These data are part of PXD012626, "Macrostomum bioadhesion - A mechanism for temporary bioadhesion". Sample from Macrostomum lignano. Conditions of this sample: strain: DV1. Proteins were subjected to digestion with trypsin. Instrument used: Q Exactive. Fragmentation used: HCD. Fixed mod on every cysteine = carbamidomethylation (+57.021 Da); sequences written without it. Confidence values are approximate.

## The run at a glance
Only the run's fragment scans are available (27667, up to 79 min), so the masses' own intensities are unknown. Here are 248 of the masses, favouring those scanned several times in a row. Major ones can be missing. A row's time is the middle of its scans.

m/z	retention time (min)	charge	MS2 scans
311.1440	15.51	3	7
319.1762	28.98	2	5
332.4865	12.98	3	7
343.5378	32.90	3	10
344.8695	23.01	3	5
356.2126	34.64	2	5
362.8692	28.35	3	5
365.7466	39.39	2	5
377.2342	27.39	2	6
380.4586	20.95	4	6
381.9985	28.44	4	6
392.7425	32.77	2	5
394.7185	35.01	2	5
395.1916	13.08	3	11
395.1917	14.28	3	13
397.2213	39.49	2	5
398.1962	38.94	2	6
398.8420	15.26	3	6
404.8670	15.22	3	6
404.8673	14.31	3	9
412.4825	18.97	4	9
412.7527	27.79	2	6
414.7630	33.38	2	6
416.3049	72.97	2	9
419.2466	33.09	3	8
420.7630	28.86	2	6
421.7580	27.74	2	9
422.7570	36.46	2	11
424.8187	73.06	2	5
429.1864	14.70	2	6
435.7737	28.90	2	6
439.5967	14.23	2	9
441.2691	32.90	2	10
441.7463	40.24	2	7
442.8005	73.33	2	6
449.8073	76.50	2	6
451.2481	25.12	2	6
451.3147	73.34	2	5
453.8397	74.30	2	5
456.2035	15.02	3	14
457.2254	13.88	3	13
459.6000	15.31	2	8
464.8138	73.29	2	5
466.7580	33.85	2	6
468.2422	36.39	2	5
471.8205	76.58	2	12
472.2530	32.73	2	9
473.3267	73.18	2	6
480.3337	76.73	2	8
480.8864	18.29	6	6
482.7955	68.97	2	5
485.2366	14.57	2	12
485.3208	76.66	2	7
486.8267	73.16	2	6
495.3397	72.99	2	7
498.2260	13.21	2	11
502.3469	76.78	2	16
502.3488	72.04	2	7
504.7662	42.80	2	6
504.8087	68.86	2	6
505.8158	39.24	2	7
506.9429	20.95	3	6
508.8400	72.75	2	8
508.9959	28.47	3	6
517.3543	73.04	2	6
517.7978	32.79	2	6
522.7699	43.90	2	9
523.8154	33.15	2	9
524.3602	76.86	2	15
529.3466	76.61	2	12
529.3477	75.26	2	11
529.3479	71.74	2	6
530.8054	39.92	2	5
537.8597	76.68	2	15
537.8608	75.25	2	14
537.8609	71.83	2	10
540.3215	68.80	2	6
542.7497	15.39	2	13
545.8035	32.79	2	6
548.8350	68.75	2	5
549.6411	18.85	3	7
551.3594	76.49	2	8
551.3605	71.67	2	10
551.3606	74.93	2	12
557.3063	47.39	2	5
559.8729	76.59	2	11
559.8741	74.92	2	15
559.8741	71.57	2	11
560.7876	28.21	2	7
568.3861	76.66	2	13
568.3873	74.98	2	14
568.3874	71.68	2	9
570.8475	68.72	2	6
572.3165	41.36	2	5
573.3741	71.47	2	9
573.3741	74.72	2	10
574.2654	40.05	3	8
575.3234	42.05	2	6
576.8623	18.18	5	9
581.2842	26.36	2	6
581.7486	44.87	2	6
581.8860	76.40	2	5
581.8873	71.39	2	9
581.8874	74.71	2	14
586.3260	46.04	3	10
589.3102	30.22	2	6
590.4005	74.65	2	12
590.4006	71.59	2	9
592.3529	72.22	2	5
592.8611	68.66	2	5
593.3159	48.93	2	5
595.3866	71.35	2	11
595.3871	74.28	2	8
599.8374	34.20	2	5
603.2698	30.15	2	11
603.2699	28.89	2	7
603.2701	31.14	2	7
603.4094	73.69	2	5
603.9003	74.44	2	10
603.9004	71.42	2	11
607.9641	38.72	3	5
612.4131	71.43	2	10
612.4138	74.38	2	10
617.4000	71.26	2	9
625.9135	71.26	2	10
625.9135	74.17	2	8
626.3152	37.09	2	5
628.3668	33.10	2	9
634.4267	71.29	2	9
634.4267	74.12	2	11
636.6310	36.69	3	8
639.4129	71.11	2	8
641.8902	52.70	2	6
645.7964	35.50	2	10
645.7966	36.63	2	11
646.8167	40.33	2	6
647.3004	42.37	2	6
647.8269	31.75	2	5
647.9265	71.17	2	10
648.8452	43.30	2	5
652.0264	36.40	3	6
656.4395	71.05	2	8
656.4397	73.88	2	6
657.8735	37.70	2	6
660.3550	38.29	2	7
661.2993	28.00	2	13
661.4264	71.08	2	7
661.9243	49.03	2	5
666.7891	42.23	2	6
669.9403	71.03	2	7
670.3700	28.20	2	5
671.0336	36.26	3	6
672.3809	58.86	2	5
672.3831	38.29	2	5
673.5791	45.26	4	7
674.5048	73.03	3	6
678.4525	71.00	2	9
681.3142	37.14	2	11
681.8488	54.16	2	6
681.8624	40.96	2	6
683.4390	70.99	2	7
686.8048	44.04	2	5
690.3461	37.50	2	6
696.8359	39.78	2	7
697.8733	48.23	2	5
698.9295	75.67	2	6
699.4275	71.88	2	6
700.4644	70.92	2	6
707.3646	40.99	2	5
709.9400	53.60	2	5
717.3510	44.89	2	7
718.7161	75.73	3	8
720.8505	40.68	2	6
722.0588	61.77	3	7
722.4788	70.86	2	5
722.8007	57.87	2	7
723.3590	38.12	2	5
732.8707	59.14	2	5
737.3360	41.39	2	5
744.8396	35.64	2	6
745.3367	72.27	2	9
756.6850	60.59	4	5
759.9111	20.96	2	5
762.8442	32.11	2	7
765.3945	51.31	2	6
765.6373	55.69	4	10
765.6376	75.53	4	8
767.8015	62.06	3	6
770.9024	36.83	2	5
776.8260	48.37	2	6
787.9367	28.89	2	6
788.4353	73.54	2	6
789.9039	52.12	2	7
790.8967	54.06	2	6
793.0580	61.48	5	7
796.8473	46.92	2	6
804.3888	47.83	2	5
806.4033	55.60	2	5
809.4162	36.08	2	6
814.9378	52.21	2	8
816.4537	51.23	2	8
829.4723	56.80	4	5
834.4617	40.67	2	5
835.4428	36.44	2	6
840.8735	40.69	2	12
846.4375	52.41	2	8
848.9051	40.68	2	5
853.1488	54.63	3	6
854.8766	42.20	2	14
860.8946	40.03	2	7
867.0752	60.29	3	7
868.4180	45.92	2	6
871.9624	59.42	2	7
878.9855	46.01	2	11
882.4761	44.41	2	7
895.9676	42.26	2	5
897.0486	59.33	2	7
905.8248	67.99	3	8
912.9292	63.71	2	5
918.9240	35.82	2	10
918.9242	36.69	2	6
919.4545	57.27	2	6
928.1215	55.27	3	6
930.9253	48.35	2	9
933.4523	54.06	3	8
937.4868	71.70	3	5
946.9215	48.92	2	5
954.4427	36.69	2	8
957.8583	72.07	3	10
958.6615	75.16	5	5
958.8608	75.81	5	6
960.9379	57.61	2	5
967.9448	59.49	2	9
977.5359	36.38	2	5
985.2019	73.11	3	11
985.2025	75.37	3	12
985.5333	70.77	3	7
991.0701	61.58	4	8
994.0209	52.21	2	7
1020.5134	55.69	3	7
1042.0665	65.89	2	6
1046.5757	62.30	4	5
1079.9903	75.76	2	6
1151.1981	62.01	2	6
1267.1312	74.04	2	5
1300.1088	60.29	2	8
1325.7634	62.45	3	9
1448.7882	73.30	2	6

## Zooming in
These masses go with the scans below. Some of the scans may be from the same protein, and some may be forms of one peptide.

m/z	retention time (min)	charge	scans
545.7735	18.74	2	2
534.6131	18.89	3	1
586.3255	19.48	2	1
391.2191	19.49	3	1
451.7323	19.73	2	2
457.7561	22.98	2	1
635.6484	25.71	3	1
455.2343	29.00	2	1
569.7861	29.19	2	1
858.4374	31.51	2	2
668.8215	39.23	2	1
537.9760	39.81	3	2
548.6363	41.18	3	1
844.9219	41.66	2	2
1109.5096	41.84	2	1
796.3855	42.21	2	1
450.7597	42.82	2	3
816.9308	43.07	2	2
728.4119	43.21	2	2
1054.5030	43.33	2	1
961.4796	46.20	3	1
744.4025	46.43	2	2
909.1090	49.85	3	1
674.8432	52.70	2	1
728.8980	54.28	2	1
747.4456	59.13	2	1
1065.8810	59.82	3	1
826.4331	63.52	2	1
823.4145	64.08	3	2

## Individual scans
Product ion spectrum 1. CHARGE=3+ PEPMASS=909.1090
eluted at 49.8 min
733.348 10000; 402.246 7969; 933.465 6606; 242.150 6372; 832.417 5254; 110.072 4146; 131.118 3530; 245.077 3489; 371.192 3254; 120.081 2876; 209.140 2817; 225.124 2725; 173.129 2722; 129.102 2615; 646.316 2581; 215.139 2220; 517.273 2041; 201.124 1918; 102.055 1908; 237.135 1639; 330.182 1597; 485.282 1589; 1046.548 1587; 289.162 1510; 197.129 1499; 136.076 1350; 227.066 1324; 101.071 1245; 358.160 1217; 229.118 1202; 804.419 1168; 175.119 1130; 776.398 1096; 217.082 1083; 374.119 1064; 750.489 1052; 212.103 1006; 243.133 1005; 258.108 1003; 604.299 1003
Interpretation: LQELQTHLDEVEDELTVSEDNRL
Probability: 0.90
Protein: Paramyosin (A0A1I8I3Y4)
Peak annotations: immonium Q (101.071) | immonium E (102.055) | immonium H (110.072) | int(TV-CO) (173.129) | int(LT-H2O) (197.129) | int(TV) (201.124) | int(LT) (215.139) | int(SE) (217.082) | b2-NH3 (225.124) | int(DE-H2O) (227.066) | int(LD) (229.118) | b2 (242.150) | int(EL) (243.133) | int(DE) (245.077) | int(QE) (258.108) | int(LDE) (358.160) | b3 (371.192) | int(EDE) (374.119) | y3 (402.246) | y4 (517.273) | b10++ (604.299) | y5 (646.316) | y6 (733.348) | y7 (832.417) | y8 (933.465) | y9 (1046.548)

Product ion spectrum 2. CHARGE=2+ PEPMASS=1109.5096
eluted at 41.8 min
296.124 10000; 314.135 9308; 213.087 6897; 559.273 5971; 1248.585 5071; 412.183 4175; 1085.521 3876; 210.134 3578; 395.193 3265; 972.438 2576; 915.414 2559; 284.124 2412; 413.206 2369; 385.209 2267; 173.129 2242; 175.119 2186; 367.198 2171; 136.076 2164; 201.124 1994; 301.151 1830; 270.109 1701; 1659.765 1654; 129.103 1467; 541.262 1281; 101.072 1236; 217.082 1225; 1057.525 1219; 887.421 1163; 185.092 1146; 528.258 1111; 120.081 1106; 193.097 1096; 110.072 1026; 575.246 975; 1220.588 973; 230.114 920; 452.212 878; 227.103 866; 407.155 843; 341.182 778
Interpretation: GYICNLGHGIYPDAQPDTVGA
Probability: 0.90
Protein: Uroporphyrinogen decarboxylase (A0A1I8H7J5)
Peak annotations: immonium Q (101.072) | immonium H (110.072) | immonium Y (136.076) | a2 (193.097) | int(PDA) (284.124) | int(PDT-H2O) (296.124) | int(PDT) (314.135) | int(PDAQ) (412.183) | int(PDTV) (413.206) | y6-H2O (541.262) | y6 (559.273) | a8 (887.421) | b8 (915.414) | b9 (972.438) | a10 (1057.525) | b10 (1085.521) | a11 (1220.588) | b11 (1248.585) | b15 (1659.765)

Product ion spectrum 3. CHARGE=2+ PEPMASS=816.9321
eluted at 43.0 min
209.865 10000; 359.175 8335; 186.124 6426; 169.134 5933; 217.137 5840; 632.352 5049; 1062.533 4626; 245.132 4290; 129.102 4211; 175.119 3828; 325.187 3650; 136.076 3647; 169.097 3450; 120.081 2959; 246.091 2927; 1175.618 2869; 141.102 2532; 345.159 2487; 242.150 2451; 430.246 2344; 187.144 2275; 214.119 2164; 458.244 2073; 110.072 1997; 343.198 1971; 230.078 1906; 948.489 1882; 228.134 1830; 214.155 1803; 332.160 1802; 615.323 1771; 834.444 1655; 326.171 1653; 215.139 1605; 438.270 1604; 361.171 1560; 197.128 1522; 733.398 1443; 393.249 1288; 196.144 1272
Interpretation: LMNVLNNTTPNFVR
Probability: 0.99
Protein: Paramyosin (A0A1I8I3Y4)
Peak annotations: immonium F (120.081) | y1 (175.119) | a2 (217.137) | b2 (245.132) | int(MNV) (345.159) | b3 (359.175) | a4 (430.246) | b4 (458.244) | y5-NH3 (615.323) | y5 (632.352) | y6 (733.398) | y7 (834.444) | y8 (948.489) | y9 (1062.533) | y10 (1175.618)

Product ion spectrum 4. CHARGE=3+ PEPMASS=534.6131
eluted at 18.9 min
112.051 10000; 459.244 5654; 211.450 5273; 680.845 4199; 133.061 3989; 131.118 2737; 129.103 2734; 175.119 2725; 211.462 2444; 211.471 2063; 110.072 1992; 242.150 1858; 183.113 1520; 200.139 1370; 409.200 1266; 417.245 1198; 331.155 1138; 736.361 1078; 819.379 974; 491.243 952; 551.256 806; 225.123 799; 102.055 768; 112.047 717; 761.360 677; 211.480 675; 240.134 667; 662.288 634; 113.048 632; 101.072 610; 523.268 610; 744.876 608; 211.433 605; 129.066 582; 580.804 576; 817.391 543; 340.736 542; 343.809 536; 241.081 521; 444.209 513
Interpretation: LQAEKDTRQDLER
Probability: 0.98
Protein: Paramyosin (A0A1I8I3Y4)
Peak annotations: immonium Q (101.072) | immonium E (102.055) | y1 (175.119) | b2-NH3 (225.123) | b2 (242.150) | y3 (417.245) | int(AEKD) (444.209) | y7++ (459.244) | y9++ (580.804) | y11++ (680.845) | y12-NH3++ (736.361) | y12++ (744.876)

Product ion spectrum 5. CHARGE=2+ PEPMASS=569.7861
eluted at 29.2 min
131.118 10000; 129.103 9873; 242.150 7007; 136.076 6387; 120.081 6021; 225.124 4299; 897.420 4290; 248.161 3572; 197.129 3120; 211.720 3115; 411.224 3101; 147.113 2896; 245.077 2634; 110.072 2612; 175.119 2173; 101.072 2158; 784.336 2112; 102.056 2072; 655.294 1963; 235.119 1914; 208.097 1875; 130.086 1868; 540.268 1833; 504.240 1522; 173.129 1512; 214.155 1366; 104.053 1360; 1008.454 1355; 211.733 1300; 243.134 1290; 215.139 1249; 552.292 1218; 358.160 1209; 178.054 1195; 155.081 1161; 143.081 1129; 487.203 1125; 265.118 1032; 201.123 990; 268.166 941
Interpretation: LQLEDEYTK
Probability: 0.99
Protein: Paramyosin (A0A1I8I3Y4)
Peak annotations: immonium Q (101.072) | immonium E (102.056) | y1-H2O (129.103) | y1-NH3 (130.086) | immonium Y (136.076) | y1 (147.113) | a2 (214.155) | int(LE-CO) (215.139) | b2-NH3 (225.124) | b2 (242.150) | int(LE) (243.134) | int(ED) (245.077) | y2 (248.161) | int(YT) (265.118) | int(LED) (358.160) | y3 (411.224) | int(LEDE) (487.203) | y8-H2O++ (504.240) | y4 (540.268) | y5 (655.294) | y6 (784.336) | y7 (897.420) | y8-NH3 (1008.454)

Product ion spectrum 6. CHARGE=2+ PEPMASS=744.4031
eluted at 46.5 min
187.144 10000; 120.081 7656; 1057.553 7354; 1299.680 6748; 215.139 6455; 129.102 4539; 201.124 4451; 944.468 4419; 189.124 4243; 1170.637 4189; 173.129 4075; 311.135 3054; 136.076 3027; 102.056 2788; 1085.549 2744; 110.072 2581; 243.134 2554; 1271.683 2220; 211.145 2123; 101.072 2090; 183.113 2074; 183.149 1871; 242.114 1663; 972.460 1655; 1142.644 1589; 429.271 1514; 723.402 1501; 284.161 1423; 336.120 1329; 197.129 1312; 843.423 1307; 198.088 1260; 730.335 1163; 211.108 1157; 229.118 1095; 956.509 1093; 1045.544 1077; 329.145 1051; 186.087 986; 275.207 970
Interpretation: TLLSERDELLEVA
Probability: 0.80
Protein: Paramyosin (A0A1I8I3Y4), if the peptide is right
Peak annotations: immonium E (102.056) | a2 (187.144) | y2 (189.124) | b2-H2O (197.129) | b2 (215.139) | b8 (944.468) | b9 (1057.553) | a10 (1142.644) | b10 (1170.637) | a11 (1271.683) | b11 (1299.680)

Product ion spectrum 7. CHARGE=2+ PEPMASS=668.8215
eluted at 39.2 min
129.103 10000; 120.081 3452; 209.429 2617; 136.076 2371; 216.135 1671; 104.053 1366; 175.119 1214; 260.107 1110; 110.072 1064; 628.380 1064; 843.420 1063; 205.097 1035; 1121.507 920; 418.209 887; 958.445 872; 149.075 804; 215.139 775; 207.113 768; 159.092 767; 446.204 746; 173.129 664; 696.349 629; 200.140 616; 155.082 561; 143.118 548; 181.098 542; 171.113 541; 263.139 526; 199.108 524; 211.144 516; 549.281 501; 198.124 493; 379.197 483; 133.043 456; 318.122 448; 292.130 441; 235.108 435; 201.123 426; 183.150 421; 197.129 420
Interpretation: SKYDFFTICR
Probability: 0.99
Protein: Uroporphyrinogen decarboxylase (A0A1I8H7J5)
Peak annotations: immonium F (120.081) | immonium C(cam) (133.043) | immonium Y (136.076) | y1 (175.119) | b2-H2O (198.124) | b2-NH3 (199.108) | b2 (216.135) | y2-NH3 (318.122) | b3 (379.197) | y4 (549.281) | y5 (696.349) | y6 (843.420) | y7 (958.445) | y8 (1121.507)

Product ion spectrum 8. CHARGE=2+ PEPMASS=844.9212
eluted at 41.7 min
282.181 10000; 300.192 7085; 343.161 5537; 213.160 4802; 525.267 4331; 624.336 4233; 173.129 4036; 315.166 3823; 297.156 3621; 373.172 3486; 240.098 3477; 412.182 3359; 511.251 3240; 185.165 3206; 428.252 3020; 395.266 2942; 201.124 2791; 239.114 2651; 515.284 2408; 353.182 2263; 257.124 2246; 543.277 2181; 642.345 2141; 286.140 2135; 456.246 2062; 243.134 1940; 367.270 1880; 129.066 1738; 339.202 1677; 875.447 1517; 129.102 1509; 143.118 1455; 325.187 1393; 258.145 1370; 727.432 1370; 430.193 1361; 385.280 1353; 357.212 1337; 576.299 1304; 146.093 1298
Interpretation: QQLESEVADLSNEVK
Probability: 0.60
Protein: Paramyosin (A0A1I8I3Y4), if the peptide is right
Peak annotations: y1-H2O (129.102) | b2-H2O (239.114) | b2-NH3 (240.098) | b2 (257.124) | b3-NH3 (353.182) | y3-H2O (357.212) | y10-H2O++ (543.277) | y5 (576.299) | y8 (875.447)

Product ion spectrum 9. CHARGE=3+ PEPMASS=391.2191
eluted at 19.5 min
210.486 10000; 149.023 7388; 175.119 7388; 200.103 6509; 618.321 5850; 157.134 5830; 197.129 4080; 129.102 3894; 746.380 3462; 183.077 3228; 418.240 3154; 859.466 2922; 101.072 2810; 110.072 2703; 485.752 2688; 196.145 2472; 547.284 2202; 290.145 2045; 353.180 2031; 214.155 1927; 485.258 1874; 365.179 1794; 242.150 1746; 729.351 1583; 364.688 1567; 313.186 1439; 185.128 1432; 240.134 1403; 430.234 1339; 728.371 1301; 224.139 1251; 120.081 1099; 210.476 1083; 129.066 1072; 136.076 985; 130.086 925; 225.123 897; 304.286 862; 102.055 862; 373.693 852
Interpretation: LAQLQAEKDR
Probability: 0.99
Protein: Paramyosin (A0A1I8I3Y4)
Peak annotations: immonium Q (101.072) | immonium E (102.055) | a2 (157.134) | y1 (175.119) | b2 (185.128) | int(AQ) (200.103) | int(QL-CO) (214.155) | int(QL) (242.150) | y2 (290.145) | b3 (313.186) | y6-H2O++ (364.688) | y6-NH3++ (365.179) | y6++ (373.693) | y3 (418.240) | y7++ (430.234) | y8-H2O++ (485.258) | y8-NH3++ (485.752) | y4 (547.284) | y5 (618.321) | y6-H2O (728.371) | y6-NH3 (729.351) | y6 (746.380) | y7 (859.466)

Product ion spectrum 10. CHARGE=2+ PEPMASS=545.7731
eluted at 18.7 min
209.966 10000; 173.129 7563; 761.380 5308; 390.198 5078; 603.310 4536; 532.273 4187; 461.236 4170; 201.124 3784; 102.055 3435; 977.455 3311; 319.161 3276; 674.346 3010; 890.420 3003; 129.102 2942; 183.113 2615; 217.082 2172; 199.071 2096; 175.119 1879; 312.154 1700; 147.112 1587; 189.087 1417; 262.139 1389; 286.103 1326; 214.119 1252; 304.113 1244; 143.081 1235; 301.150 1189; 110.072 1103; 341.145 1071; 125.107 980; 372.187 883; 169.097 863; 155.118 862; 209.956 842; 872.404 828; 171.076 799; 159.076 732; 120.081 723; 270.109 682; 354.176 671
Interpretation: LSESAAAAAGDK
Probability: 0.99
Protein: Uroporphyrinogen decarboxylase (A0A1I8H7J5)
Peak annotations: immonium E (102.055) | y1-H2O (129.102) | int(AA) (143.081) | y1 (147.112) | int(SA) (159.076) | a2 (173.129) | b2-H2O (183.113) | int(SE-CO) (189.087) | int(SE-H2O) (199.071) | b2 (201.124) | int(AAA) (214.119) | int(SE) (217.082) | y2 (262.139) | int(SES-H2O) (286.103) | y3-H2O (301.150) | int(SES) (304.113) | b3-H2O (312.154) | y3 (319.161) | y4-H2O (372.187) | y4 (390.198) | y5 (461.236) | y6 (532.273) | y7 (603.310) | y8 (674.346) | y9 (761.380) | y10-H2O (872.404) | y10 (890.420) | y11 (977.455)

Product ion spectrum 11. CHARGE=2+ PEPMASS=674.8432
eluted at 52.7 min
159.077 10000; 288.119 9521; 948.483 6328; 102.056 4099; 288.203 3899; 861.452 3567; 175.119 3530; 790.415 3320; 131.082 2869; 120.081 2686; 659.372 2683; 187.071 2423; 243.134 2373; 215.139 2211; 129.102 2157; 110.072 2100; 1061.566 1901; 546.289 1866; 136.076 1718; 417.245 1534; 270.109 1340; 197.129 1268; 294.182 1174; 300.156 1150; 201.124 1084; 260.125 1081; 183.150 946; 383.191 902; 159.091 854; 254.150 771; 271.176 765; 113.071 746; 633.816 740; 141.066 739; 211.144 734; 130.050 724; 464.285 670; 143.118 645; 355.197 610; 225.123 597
Interpretation: TGELSAMLEELR
Probability: 0.99
Protein: Paramyosin (A0A1I8I3Y4)
Peak annotations: immonium E (102.056) | a2 (131.082) | b2-H2O (141.066) | b2 (159.077) | y1 (175.119) | int(GE) (187.071) | int(LS) (201.124) | int(EL-CO) (215.139) | int(EL-H2O) (225.123) | int(EL) (243.134) | a3 (260.125) | b3-H2O (270.109) | y2-NH3 (271.176) | b3 (288.119) | y2 (288.203) | int(GEL) (300.156) | b4-H2O (383.191) | y3 (417.245) | y4 (546.289) | y5 (659.372) | y6 (790.415) | y7 (861.452) | y8 (948.483) | y9 (1061.566)

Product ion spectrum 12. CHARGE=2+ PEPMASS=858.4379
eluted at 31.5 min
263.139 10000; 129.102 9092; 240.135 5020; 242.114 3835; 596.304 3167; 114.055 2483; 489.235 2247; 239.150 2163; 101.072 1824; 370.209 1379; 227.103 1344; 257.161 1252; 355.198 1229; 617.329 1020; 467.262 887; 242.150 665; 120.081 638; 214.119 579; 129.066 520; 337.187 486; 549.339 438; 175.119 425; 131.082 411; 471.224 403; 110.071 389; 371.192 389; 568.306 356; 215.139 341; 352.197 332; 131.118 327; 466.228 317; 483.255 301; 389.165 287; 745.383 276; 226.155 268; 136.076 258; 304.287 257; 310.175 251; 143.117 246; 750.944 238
Interpretation: not identified

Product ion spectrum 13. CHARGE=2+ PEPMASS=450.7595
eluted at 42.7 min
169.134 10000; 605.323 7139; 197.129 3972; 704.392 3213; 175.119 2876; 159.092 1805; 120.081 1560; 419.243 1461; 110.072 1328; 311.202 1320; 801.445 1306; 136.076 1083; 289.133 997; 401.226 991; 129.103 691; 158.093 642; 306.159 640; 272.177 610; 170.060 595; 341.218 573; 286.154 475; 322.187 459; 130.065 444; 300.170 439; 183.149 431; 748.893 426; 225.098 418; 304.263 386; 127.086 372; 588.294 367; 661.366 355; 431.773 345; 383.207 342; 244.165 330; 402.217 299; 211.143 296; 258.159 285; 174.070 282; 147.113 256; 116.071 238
Interpretation: VPVWLMR
Probability: 0.99
Protein: Uroporphyrinogen decarboxylase (A0A1I8H7J5)
Peak annotations: y1-NH3 (158.093) | immonium W (159.092) | a2 (169.134) | y1 (175.119) | b2 (197.129) | int(VW-CO) (258.159) | int(WL-CO) (272.177) | int(VW) (286.154) | y2-NH3 (289.133) | int(WL) (300.170) | y2 (306.159) | int(PVW) (383.207) | y6++ (401.226) | y3-NH3 (402.217) | y3 (419.243) | y4-NH3 (588.294) | y4 (605.323) | y5 (704.392) | y6 (801.445)

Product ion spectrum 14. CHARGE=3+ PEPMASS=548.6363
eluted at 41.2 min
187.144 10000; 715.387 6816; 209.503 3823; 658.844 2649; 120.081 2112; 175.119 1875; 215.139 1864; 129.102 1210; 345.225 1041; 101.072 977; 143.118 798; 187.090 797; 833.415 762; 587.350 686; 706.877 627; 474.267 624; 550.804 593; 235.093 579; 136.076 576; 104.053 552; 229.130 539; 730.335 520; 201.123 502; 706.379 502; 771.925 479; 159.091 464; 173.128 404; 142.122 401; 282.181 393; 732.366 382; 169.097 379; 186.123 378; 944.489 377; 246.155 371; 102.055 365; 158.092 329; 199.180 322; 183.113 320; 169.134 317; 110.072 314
Interpretation: TLLSERDELLEVAR
Probability: 0.99
Protein: Paramyosin (A0A1I8I3Y4)
Peak annotations: immonium E (102.055) | y1-NH3 (158.092) | int(LS-CO) (173.128) | y1 (175.119) | int(LS-H2O) (183.113) | a2 (187.144) | int(LS) (201.123) | b2 (215.139) | y2-NH3 (229.130) | y2 (246.155) | y3 (345.225) | y4 (474.267) | y9++ (550.804) | y5 (587.350) | y11++ (658.844) | y12-H2O++ (706.379) | y12-NH3++ (706.877) | y12++ (715.387) | y13++ (771.925)

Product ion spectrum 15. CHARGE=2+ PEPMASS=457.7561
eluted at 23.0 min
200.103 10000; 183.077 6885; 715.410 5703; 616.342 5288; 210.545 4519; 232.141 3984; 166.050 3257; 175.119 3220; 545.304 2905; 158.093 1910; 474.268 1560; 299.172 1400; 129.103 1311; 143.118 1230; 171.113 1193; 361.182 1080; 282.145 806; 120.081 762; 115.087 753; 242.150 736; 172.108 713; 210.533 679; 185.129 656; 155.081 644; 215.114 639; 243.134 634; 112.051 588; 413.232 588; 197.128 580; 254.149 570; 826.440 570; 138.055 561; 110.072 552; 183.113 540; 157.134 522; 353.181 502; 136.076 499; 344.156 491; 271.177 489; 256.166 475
Interpretation: AQVAALEGR
Probability: 0.99
Protein: Paramyosin (A0A1I8I3Y4)
Peak annotations: int(VA-CO) (143.118) | int(AL-CO) (157.134) | y1-NH3 (158.093) | int(VA) (171.113) | a2 (172.108) | y1 (175.119) | b2-NH3 (183.077) | int(AL) (185.129) | b2 (200.103) | y2-NH3 (215.114) | y2 (232.141) | int(VAA) (242.150) | int(LE) (243.134) | int(AAL) (256.166) | a3 (271.177) | b3-NH3 (282.145) | b3 (299.172) | y3-NH3 (344.156) | b4-NH3 (353.181) | y3 (361.182) | y8-H2O++ (413.232) | y4 (474.268) | y5 (545.304) | y6 (616.342) | y7 (715.410) | y8-NH3 (826.440)

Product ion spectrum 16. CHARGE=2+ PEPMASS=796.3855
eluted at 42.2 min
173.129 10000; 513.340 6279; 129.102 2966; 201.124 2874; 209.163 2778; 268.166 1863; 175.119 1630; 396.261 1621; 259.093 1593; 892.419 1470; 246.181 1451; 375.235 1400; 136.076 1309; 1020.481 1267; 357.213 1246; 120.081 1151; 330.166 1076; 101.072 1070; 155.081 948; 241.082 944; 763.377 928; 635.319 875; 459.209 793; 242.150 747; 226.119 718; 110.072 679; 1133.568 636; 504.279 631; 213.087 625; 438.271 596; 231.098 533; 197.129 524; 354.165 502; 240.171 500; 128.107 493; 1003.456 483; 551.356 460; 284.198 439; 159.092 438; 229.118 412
Interpretation: TVEELQEQMESLR
Probability: 0.99
Protein: Paramyosin (A0A1I8I3Y4)
Peak annotations: immonium Q (101.072) | a2 (173.129) | y1 (175.119) | b2 (201.124) | int(VE) (229.118) | int(EE-CO) (231.098) | int(EE-H2O) (241.082) | int(LQ) (242.150) | int(EE) (259.093) | b3 (330.166) | y3 (375.235) | b4 (459.209) | y4 (504.279) | y5 (635.319) | y6 (763.377) | y7 (892.419) | y8-NH3 (1003.456) | y8 (1020.481) | y9 (1133.568)

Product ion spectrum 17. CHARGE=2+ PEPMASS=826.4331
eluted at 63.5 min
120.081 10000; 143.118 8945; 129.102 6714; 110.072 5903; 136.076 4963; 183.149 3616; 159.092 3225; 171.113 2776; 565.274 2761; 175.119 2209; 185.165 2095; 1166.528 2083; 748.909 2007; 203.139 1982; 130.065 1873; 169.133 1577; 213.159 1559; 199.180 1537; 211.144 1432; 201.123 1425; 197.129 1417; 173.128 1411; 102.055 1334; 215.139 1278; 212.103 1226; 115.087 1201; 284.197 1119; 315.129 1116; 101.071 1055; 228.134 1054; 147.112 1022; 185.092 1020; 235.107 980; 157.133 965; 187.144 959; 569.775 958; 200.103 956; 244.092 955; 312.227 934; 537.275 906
Interpretation: AQDLHPNWFGILGIA
Probability: 0.60
Protein: non-specific serine/threonine protein kinase (BOX15_Mlig034205g2, A0A267F857), if the peptide is right
Peak annotations: immonium Q (101.071) | immonium H (110.072) | immonium F (120.081) | immonium W (159.092) | b2 (200.103) | y2 (203.139) | int(GIL) (284.197) | b3 (315.129) | a5 (537.275) | b5 (565.274) | b10 (1166.528)

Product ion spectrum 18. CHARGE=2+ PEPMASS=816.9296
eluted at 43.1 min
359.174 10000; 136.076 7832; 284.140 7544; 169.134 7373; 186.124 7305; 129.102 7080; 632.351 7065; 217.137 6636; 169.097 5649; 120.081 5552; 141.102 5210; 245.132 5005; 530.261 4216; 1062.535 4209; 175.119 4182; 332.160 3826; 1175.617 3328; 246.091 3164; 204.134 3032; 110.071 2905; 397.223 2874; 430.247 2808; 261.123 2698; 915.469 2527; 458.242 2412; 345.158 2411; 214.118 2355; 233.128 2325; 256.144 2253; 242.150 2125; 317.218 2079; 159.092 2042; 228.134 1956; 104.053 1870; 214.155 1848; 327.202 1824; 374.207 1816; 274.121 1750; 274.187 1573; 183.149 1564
The same precursor as scan 3 and at about the same time. Recurring here: that scan's b2, b3, b4, y1, y5, y9 and y10.
Interpretation: LMNVLNNTTPNFVR
Probability: 0.99
Protein: Paramyosin (A0A1I8I3Y4)
Peak annotations: immonium M (104.053) | immonium F (120.081) | y1 (175.119) | a2 (217.137) | b2 (245.132) | y2 (274.187) | int(NVL) (327.202) | int(MNV) (345.158) | b3 (359.174) | a4 (430.247) | b4 (458.242) | y5 (632.351) | y9 (1062.535) | y10 (1175.617)

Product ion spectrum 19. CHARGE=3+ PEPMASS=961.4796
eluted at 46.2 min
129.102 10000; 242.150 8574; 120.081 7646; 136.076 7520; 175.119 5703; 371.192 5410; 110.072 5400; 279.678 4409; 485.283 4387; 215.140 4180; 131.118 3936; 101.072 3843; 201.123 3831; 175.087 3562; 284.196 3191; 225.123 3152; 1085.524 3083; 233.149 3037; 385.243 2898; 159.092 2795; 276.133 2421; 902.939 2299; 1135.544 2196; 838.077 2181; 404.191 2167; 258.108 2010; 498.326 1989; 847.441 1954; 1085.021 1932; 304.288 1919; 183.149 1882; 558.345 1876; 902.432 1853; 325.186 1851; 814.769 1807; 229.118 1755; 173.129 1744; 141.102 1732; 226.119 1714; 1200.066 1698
Interpretation: LQELQTHLDEVEDELTVSEDNRLR picked at isotope +1
Probability: 0.90
Protein: Paramyosin (A0A1I8I3Y4)
Peak annotations: immonium Q (101.072) | immonium H (110.072) | y1 (175.119) | b2-NH3 (225.123) | b2 (242.150) | y4++ (279.678) | b3 (371.192) | y4 (558.345) | y15++ (902.432) | y15++ isotope (902.939) | y18++ (1085.021) | y18++ isotope (1085.524) | y19++ (1135.544)

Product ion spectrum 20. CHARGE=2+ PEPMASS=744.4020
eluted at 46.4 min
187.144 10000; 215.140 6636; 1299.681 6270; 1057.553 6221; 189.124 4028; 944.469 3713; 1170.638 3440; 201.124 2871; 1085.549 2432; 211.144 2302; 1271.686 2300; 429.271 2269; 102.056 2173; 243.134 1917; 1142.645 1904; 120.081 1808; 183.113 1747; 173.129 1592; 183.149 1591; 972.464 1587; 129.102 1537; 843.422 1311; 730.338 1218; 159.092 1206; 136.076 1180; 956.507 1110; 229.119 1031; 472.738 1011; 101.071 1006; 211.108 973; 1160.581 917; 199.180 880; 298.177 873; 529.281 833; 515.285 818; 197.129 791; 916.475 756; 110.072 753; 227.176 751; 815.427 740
Interpretation: TLLSERDELLEVA
Probability: 0.99
Protein: Paramyosin (A0A1I8I3Y4)
Peak annotations: immonium E (102.056) | int(LS-CO) (173.129) | int(LS-H2O) (183.113) | a2 (187.144) | y2 (189.124) | b2-H2O (197.129) | int(LL-CO) (199.180) | int(LS) (201.124) | int(EV-H2O) (211.108) | b2 (215.140) | int(LL) (227.176) | int(EV) (229.119) | int(EL) (243.134) | b8++ (472.738) | b9++ (529.281) | b7 (815.427) | a8 (916.475) | b8 (944.469) | b9 (1057.553) | a10 (1142.645) | y10 (1160.581) | b10 (1170.638) | a11 (1271.686) | b11 (1299.681)

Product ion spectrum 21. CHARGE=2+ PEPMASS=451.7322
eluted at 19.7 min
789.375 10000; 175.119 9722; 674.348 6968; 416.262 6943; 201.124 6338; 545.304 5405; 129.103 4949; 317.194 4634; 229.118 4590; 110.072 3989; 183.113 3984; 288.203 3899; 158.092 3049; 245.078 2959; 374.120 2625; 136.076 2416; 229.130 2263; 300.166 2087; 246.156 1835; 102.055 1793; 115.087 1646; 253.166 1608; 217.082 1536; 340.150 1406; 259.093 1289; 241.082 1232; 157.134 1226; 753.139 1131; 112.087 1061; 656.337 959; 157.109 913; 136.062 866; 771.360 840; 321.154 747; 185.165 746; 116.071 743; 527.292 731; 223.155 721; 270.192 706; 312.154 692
Interpretation: IDEEVAAR
Probability: 0.99
Protein: Paramyosin (A0A1I8I3Y4)
Peak annotations: immonium E (102.055) | immonium R-NH3 (112.087) | y1-H2O (157.109) | y1-NH3 (158.092) | y1 (175.119) | a2 (201.124) | int(DE-CO) (217.082) | b2 (229.118) | y2-NH3 (229.130) | int(EE-H2O) (241.082) | int(DE) (245.078) | y2 (246.156) | int(EE) (259.093) | y3-NH3 (300.166) | y3 (317.194) | b3-H2O (340.150) | int(DEE) (374.120) | y4 (416.262) | y5-H2O (527.292) | y5 (545.304) | y6-H2O (656.337) | y6 (674.348) | y7-H2O (771.360) | y7 (789.375)

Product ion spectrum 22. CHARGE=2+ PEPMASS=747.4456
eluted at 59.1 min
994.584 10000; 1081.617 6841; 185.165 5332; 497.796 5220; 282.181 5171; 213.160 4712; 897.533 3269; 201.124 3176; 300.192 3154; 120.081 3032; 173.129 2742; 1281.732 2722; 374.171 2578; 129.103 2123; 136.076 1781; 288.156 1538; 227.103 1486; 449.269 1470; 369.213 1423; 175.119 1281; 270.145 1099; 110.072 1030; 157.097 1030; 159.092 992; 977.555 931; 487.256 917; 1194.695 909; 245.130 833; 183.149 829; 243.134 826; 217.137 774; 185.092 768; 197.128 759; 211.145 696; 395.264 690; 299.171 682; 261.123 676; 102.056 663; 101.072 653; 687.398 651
Interpretation: VLSISPPLVNWLR
Probability: 0.99
Protein: non-specific serine/threonine protein kinase (BOX15_Mlig034205g2, A0A267F857)
Peak annotations: int(SP-CO) (157.097) | immonium W (159.092) | int(LS-CO) (173.129) | y1 (175.119) | int(PL-CO) (183.149) | int(SP) (185.092) | a2 (185.165) | int(LS) (201.124) | int(PL) (211.145) | b2 (213.160) | int(SIS-H2O) (270.145) | b3-H2O (282.181) | int(SIS) (288.156) | b3 (300.192) | b4-H2O (395.264) | y7++ (449.269) | y8++ (497.796) | y5 (687.398) | y7 (897.533) | y8-NH3 (977.555) | y8 (994.584) | y9 (1081.617) | y10 (1194.695) | y11 (1281.732)

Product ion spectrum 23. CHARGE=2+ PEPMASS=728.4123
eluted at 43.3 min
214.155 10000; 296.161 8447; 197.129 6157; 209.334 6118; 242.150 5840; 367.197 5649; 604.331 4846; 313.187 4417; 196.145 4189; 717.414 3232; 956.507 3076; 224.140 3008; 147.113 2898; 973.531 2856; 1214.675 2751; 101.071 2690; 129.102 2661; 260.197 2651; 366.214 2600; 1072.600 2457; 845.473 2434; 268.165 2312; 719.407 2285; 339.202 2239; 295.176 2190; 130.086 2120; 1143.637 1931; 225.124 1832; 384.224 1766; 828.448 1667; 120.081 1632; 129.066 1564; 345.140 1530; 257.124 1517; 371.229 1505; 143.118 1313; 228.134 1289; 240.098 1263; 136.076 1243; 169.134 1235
Interpretation: QLAAVQQLSQELK
Probability: 0.99
Protein: Paramyosin (A0A1I8I3Y4)
Peak annotations: a1 (101.071) | y1-H2O (129.102) | y1-NH3 (130.086) | y1 (147.113) | a2 (214.155) | b2-H2O (224.140) | b2-NH3 (225.124) | int(VQ) (228.134) | b2 (242.150) | int(QQ) (257.124) | y2 (260.197) | b3-H2O (295.176) | b3-NH3 (296.161) | b3 (313.187) | int(SQE) (345.140) | b4-H2O (366.214) | b4-NH3 (367.197) | y3-H2O (371.229) | b4 (384.224) | y5 (604.331) | y6 (717.414) | prec-H2O++ (719.407) | y7-NH3 (828.448) | y7 (845.473) | y8-NH3 (956.507) | y8 (973.531) | y9 (1072.600) | y10 (1143.637) | y11 (1214.675)

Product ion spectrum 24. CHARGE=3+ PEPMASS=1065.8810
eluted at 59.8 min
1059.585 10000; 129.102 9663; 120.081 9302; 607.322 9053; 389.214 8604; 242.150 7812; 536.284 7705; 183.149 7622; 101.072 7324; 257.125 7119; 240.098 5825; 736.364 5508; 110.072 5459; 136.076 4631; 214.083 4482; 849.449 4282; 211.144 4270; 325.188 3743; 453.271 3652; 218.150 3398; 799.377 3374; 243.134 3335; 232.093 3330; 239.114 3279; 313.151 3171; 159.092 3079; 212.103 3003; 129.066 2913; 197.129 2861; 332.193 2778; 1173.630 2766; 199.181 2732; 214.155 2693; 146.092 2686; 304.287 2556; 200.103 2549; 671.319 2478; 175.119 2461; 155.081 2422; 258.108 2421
Interpretation: SGSVSASLSHGELEQQLLQANPILEAFGNAK
Probability: 0.90
Protein: Paramyosin (A0A1I8I3Y4)
Peak annotations: immonium Q (101.072) | immonium H (110.072) | immonium F (120.081) | y1-H2O (129.102) | int(PI-CO) (183.149) | int(QA) (200.103) | int(PI) (211.144) | int(NP) (212.103) | b3-H2O (214.083) | int(QL-CO) (214.155) | y2 (218.150) | b3 (232.093) | int(EQ-H2O) (240.098) | int(QL) (242.150) | int(EL) (243.134) | int(QQ) (257.125) | int(EQ) (258.108) | b4-H2O (313.151) | int(NPI) (325.188) | y3 (332.193) | y4 (389.214) | int(PILE) (453.271) | y5 (536.284) | y6 (607.322) | b14++ (671.319) | y7 (736.364) | b16++ (799.377) | y8 (849.449) | y10 (1059.585) | y11 (1173.630)

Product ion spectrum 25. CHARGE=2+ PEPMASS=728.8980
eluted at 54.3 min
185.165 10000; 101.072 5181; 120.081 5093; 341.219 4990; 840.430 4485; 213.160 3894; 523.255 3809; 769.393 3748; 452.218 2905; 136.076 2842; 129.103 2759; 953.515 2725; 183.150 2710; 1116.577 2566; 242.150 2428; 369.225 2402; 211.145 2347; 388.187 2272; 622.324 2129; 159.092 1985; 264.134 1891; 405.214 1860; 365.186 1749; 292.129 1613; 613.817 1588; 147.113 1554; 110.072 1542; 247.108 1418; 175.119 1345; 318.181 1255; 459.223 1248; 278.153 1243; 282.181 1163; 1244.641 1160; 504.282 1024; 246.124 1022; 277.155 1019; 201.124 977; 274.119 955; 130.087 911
Interpretation: VIQYLAFVASSMK
Probability: 0.99
Protein: Paramyosin (A0A1I8I3Y4)
Peak annotations: immonium Q (101.072) | immonium F (120.081) | y1-H2O (129.103) | y1-NH3 (130.087) | immonium Y (136.076) | y1 (147.113) | a2 (185.165) | b2 (213.160) | int(IQ) (242.150) | int(QY-CO) (264.134) | int(YL) (277.155) | y2 (278.153) | int(QY) (292.129) | int(AFV) (318.181) | b3 (341.219) | y3 (365.186) | int(IQY) (405.214) | y4 (452.218) | b4 (504.282) | y5 (523.255) | y11-H2O++ (613.817) | y6 (622.324) | y7 (769.393) | y8 (840.430) | y9 (953.515) | y10 (1116.577) | y11 (1244.641)

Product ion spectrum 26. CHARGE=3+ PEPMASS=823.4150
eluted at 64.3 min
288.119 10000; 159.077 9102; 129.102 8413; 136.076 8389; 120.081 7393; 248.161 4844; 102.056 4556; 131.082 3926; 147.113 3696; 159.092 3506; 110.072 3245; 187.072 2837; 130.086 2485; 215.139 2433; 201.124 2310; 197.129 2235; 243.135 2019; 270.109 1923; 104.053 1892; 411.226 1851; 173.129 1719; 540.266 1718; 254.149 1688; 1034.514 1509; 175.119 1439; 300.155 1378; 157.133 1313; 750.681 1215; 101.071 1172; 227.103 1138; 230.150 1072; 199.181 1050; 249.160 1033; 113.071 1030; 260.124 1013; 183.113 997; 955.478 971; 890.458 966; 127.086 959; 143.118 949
Relative to scan 5, this peptide measures about 1329.67 Da heavier. Recurring here: that scan's y1, y2, y3 and y4.
Interpretation: TGELSAMLEELRLQLEDEYTK
Probability: 0.90
Protein: Paramyosin (A0A1I8I3Y4)
Peak annotations: immonium Q (101.071) | immonium E (102.056) | immonium M (104.053) | y1-H2O (129.102) | y1-NH3 (130.086) | a2 (131.082) | immonium Y (136.076) | y1 (147.113) | b2 (159.077) | int(LS-CO) (173.129) | int(LS-H2O) (183.113) | int(GE) (187.072) | int(LS) (201.124) | int(EL-CO) (215.139) | y2-H2O (230.150) | int(EL) (243.135) | y2 (248.161) | a3 (260.124) | b3-H2O (270.109) | b3 (288.119) | int(GEL) (300.155) | y3 (411.226) | y4 (540.266) | y15++ (955.478) | y17++ (1034.514)

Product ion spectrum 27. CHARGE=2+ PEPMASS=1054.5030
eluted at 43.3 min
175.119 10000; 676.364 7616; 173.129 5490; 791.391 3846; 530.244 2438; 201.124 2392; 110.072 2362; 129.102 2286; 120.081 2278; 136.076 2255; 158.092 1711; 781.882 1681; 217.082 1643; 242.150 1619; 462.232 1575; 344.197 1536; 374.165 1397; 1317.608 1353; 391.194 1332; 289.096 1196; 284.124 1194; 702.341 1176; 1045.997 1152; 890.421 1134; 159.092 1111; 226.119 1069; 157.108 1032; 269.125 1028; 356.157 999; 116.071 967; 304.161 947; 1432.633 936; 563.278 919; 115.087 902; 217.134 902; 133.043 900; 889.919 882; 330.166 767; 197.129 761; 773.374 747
Interpretation: SLESERQQMLDDLTASER
Probability: 0.99
Protein: Paramyosin (A0A1I8I3Y4)
Peak annotations: y1-H2O (157.108) | y1-NH3 (158.092) | a2 (173.129) | y1 (175.119) | b2 (201.124) | int(ES) (217.082) | y2 (304.161) | b3 (330.166) | y3-NH3 (374.165) | y3 (391.194) | y4 (462.232) | y5 (563.278) | y6 (676.364) | b6 (702.341) | y13++ (781.882) | y7 (791.391) | y15++ (889.919) | y15++ isotope (890.421) | prec-NH3++ (1045.997) | b11 (1317.608) | b12 (1432.633)

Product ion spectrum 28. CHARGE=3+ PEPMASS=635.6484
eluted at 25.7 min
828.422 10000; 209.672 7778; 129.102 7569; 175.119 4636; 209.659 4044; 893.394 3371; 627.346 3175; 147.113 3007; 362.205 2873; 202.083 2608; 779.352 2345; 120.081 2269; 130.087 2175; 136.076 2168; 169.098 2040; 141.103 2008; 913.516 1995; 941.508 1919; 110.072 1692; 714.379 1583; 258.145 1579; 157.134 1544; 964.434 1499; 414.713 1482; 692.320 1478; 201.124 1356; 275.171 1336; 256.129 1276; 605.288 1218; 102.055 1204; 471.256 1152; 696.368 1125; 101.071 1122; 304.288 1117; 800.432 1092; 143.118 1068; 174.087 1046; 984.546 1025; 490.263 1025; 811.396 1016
Interpretation: LRDLESNLANSSDQSQK
Probability: 0.99
Protein: Paramyosin (A0A1I8I3Y4)
Peak annotations: immonium Q (101.071) | immonium E (102.055) | y1-H2O (129.102) | y1-NH3 (130.087) | y1 (147.113) | int(SN-CO) (174.087) | int(SN) (202.083) | y2-NH3 (258.145) | y2 (275.171) | y3 (362.205) | b7++ (414.713) | b8++ (471.256) | y4 (490.263) | y5 (605.288) | b5 (627.346) | y6 (692.320) | b6-H2O (696.368) | b6 (714.379) | y7 (779.352) | b7-NH3 (811.396) | b7 (828.422) | y8 (893.394) | b8 (941.508) | y9 (964.434)

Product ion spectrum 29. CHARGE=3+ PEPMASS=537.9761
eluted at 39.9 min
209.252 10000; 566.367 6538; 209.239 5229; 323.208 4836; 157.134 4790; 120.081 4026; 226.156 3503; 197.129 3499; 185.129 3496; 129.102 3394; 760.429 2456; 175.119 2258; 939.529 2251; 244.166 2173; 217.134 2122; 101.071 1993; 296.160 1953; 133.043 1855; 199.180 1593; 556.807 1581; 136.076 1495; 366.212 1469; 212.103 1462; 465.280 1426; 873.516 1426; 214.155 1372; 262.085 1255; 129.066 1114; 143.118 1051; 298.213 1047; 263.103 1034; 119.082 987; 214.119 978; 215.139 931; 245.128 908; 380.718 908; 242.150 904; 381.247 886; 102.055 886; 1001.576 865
Compared with scan 23, the neutral mass is about 156.10 Da heavier. Shared peaks include scan 23's b2. Moved by the same mass: scan 23's y5 to 760.429 (y6 here), y6 to 873.516 (y7 here), y7 to 1001.576 (y8 here).
Interpretation: QLAAVQQLSQELKR
Probability: 0.90
Protein: Paramyosin (A0A1I8I3Y4)
Peak annotations: a1 (101.071) | immonium E (102.055) | y1 (175.119) | a2 (214.155) | b2 (242.150) | b3-NH3 (296.160) | b4-H2O (366.212) | y6++ (380.718) | b5-H2O (465.280) | y9-NH3++ (556.807) | y6 (760.429) | y7 (873.516) | b9 (939.529) | y8 (1001.576)

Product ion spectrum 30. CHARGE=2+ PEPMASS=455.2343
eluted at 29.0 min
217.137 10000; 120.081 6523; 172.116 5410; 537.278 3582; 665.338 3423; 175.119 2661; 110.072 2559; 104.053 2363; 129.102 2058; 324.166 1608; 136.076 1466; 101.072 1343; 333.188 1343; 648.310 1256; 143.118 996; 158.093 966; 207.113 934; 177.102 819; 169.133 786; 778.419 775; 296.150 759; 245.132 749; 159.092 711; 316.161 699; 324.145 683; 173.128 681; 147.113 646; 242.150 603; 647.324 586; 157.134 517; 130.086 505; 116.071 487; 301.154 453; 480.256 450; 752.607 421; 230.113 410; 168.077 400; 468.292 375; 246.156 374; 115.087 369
Interpretation: MLQGFGTR
Probability: 0.99
Protein: Uroporphyrinogen decarboxylase (A0A1I8H7J5)
Peak annotations: immonium Q (101.072) | immonium M (104.053) | immonium F (120.081) | y1-NH3 (158.093) | y1 (175.119) | a2 (217.137) | int(LQ) (242.150) | b2 (245.132) | y3-NH3 (316.161) | y6-H2O++ (324.166) | y3 (333.188) | y4 (480.256) | y5 (537.278) | y6-H2O (647.324) | y6-NH3 (648.310) | y6 (665.338) | y7 (778.419)

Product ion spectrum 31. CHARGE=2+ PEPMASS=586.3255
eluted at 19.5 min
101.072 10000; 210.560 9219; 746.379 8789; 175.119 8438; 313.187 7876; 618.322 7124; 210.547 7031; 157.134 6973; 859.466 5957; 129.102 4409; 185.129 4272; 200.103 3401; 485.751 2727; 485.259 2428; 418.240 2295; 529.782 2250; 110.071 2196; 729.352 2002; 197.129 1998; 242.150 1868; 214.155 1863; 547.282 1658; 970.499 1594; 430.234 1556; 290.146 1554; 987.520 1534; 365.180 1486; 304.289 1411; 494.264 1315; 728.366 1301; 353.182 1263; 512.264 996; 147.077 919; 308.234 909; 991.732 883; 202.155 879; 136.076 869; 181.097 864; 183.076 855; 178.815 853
The same neutral mass as scan 9, at another charge and at about the same time. Shared peaks include scan 9's y1, y2, y3, y4, y5, y6, y7 and y7++.
Interpretation: LAQLQAEKDR
Probability: 0.99
Protein: Paramyosin (A0A1I8I3Y4)
Peak annotations: immonium Q (101.072) | a2 (157.134) | y1 (175.119) | b2 (185.129) | int(AQ) (200.103) | int(QL-CO) (214.155) | int(QL) (242.150) | y2 (290.146) | b3 (313.187) | y6-NH3++ (365.180) | y3 (418.240) | y7++ (430.234) | y8-H2O++ (485.259) | y8-NH3++ (485.751) | y8++ (494.264) | y9++ (529.782) | y4 (547.282) | y5 (618.322) | y6-H2O (728.366) | y6-NH3 (729.352) | y6 (746.379) | y7 (859.466) | y8-NH3 (970.499) | y8 (987.520)

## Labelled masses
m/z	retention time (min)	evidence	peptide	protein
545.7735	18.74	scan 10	LSESAAAAAGDK	Uroporphyrinogen decarboxylase (A0A1I8H7J5)
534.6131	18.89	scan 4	LQAEKDTRQDLER	Paramyosin (A0A1I8I3Y4)
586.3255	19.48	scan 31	LAQLQAEKDR	Paramyosin (A0A1I8I3Y4)
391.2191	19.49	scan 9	LAQLQAEKDR	Paramyosin (A0A1I8I3Y4)
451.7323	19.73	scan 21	IDEEVAAR	Paramyosin (A0A1I8I3Y4)
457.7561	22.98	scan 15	AQVAALEGR	Paramyosin (A0A1I8I3Y4)
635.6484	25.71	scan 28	LRDLESNLANSSDQSQK	Paramyosin (A0A1I8I3Y4)
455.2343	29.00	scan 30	MLQGFGTR	Uroporphyrinogen decarboxylase (A0A1I8H7J5)
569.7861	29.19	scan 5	LQLEDEYTK	Paramyosin (A0A1I8I3Y4)
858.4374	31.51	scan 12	unknown	-
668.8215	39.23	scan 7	SKYDFFTICR	Uroporphyrinogen decarboxylase (A0A1I8H7J5)
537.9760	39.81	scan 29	QLAAVQQLSQELKR	Paramyosin (A0A1I8I3Y4)
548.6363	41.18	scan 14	TLLSERDELLEVAR	Paramyosin (A0A1I8I3Y4)
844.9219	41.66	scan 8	QQLESEVADLSNEVK (uncertain)	Paramyosin (A0A1I8I3Y4), if the peptide is right
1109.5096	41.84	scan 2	GYICNLGHGIYPDAQPDTVGA	Uroporphyrinogen decarboxylase (A0A1I8H7J5)
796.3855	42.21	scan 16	TVEELQEQMESLR	Paramyosin (A0A1I8I3Y4)
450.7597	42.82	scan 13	VPVWLMR	Uroporphyrinogen decarboxylase (A0A1I8H7J5)
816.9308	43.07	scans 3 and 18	LMNVLNNTTPNFVR	Paramyosin (A0A1I8I3Y4)
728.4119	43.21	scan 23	QLAAVQQLSQELK	Paramyosin (A0A1I8I3Y4)
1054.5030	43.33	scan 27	SLESERQQMLDDLTASER	Paramyosin (A0A1I8I3Y4)
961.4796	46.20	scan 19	LQELQTHLDEVEDELTVSEDNRLR picked at isotope +1	Paramyosin (A0A1I8I3Y4)
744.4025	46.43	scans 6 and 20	TLLSERDELLEVA	Paramyosin (A0A1I8I3Y4)
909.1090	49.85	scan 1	LQELQTHLDEVEDELTVSEDNRL	Paramyosin (A0A1I8I3Y4)
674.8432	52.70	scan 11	TGELSAMLEELR	Paramyosin (A0A1I8I3Y4)
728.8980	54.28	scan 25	VIQYLAFVASSMK	Paramyosin (A0A1I8I3Y4)
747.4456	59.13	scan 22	VLSISPPLVNWLR	non-specific serine/threonine protein kinase (A0A267F857)
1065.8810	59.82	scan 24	SGSVSASLSHGELEQQLLQANPILEAFGNAK	Paramyosin (A0A1I8I3Y4)
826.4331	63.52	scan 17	AQDLHPNWFGILGIA (uncertain)	non-specific serine/threonine protein kinase (A0A267F857), if the peptide is right
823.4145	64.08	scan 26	TGELSAMLEELRLQLEDEYTK	Paramyosin (A0A1I8I3Y4)

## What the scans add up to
- Scans 1, 3, 4, 5, 9, 11, 14, 15, 16, 18, 19, 20, 21, 23, 24, 25, 26, 27, 28, 29 and 31: 19 peptides of Paramyosin (A0A1I8I3Y4). These scans cover residues 843-855, 877-907, 1288-1301, 1541-1561, 1604-1620, 1667-1679, 1723-1730, 1828-1840, 1989-2002, 2088-2097, 2165-2188, 2308-2325, 2329-2342 and 2438-2446 of its 2605 residues. Scans 6 and 8 may belong here too.
- Scans 2, 7, 10, 13 and 30: 5 peptides of Uroporphyrinogen decarboxylase (A0A1I8H7J5). These scans cover residues 624-630, 644-653, 917-945 and 953-964 of its 964 residues.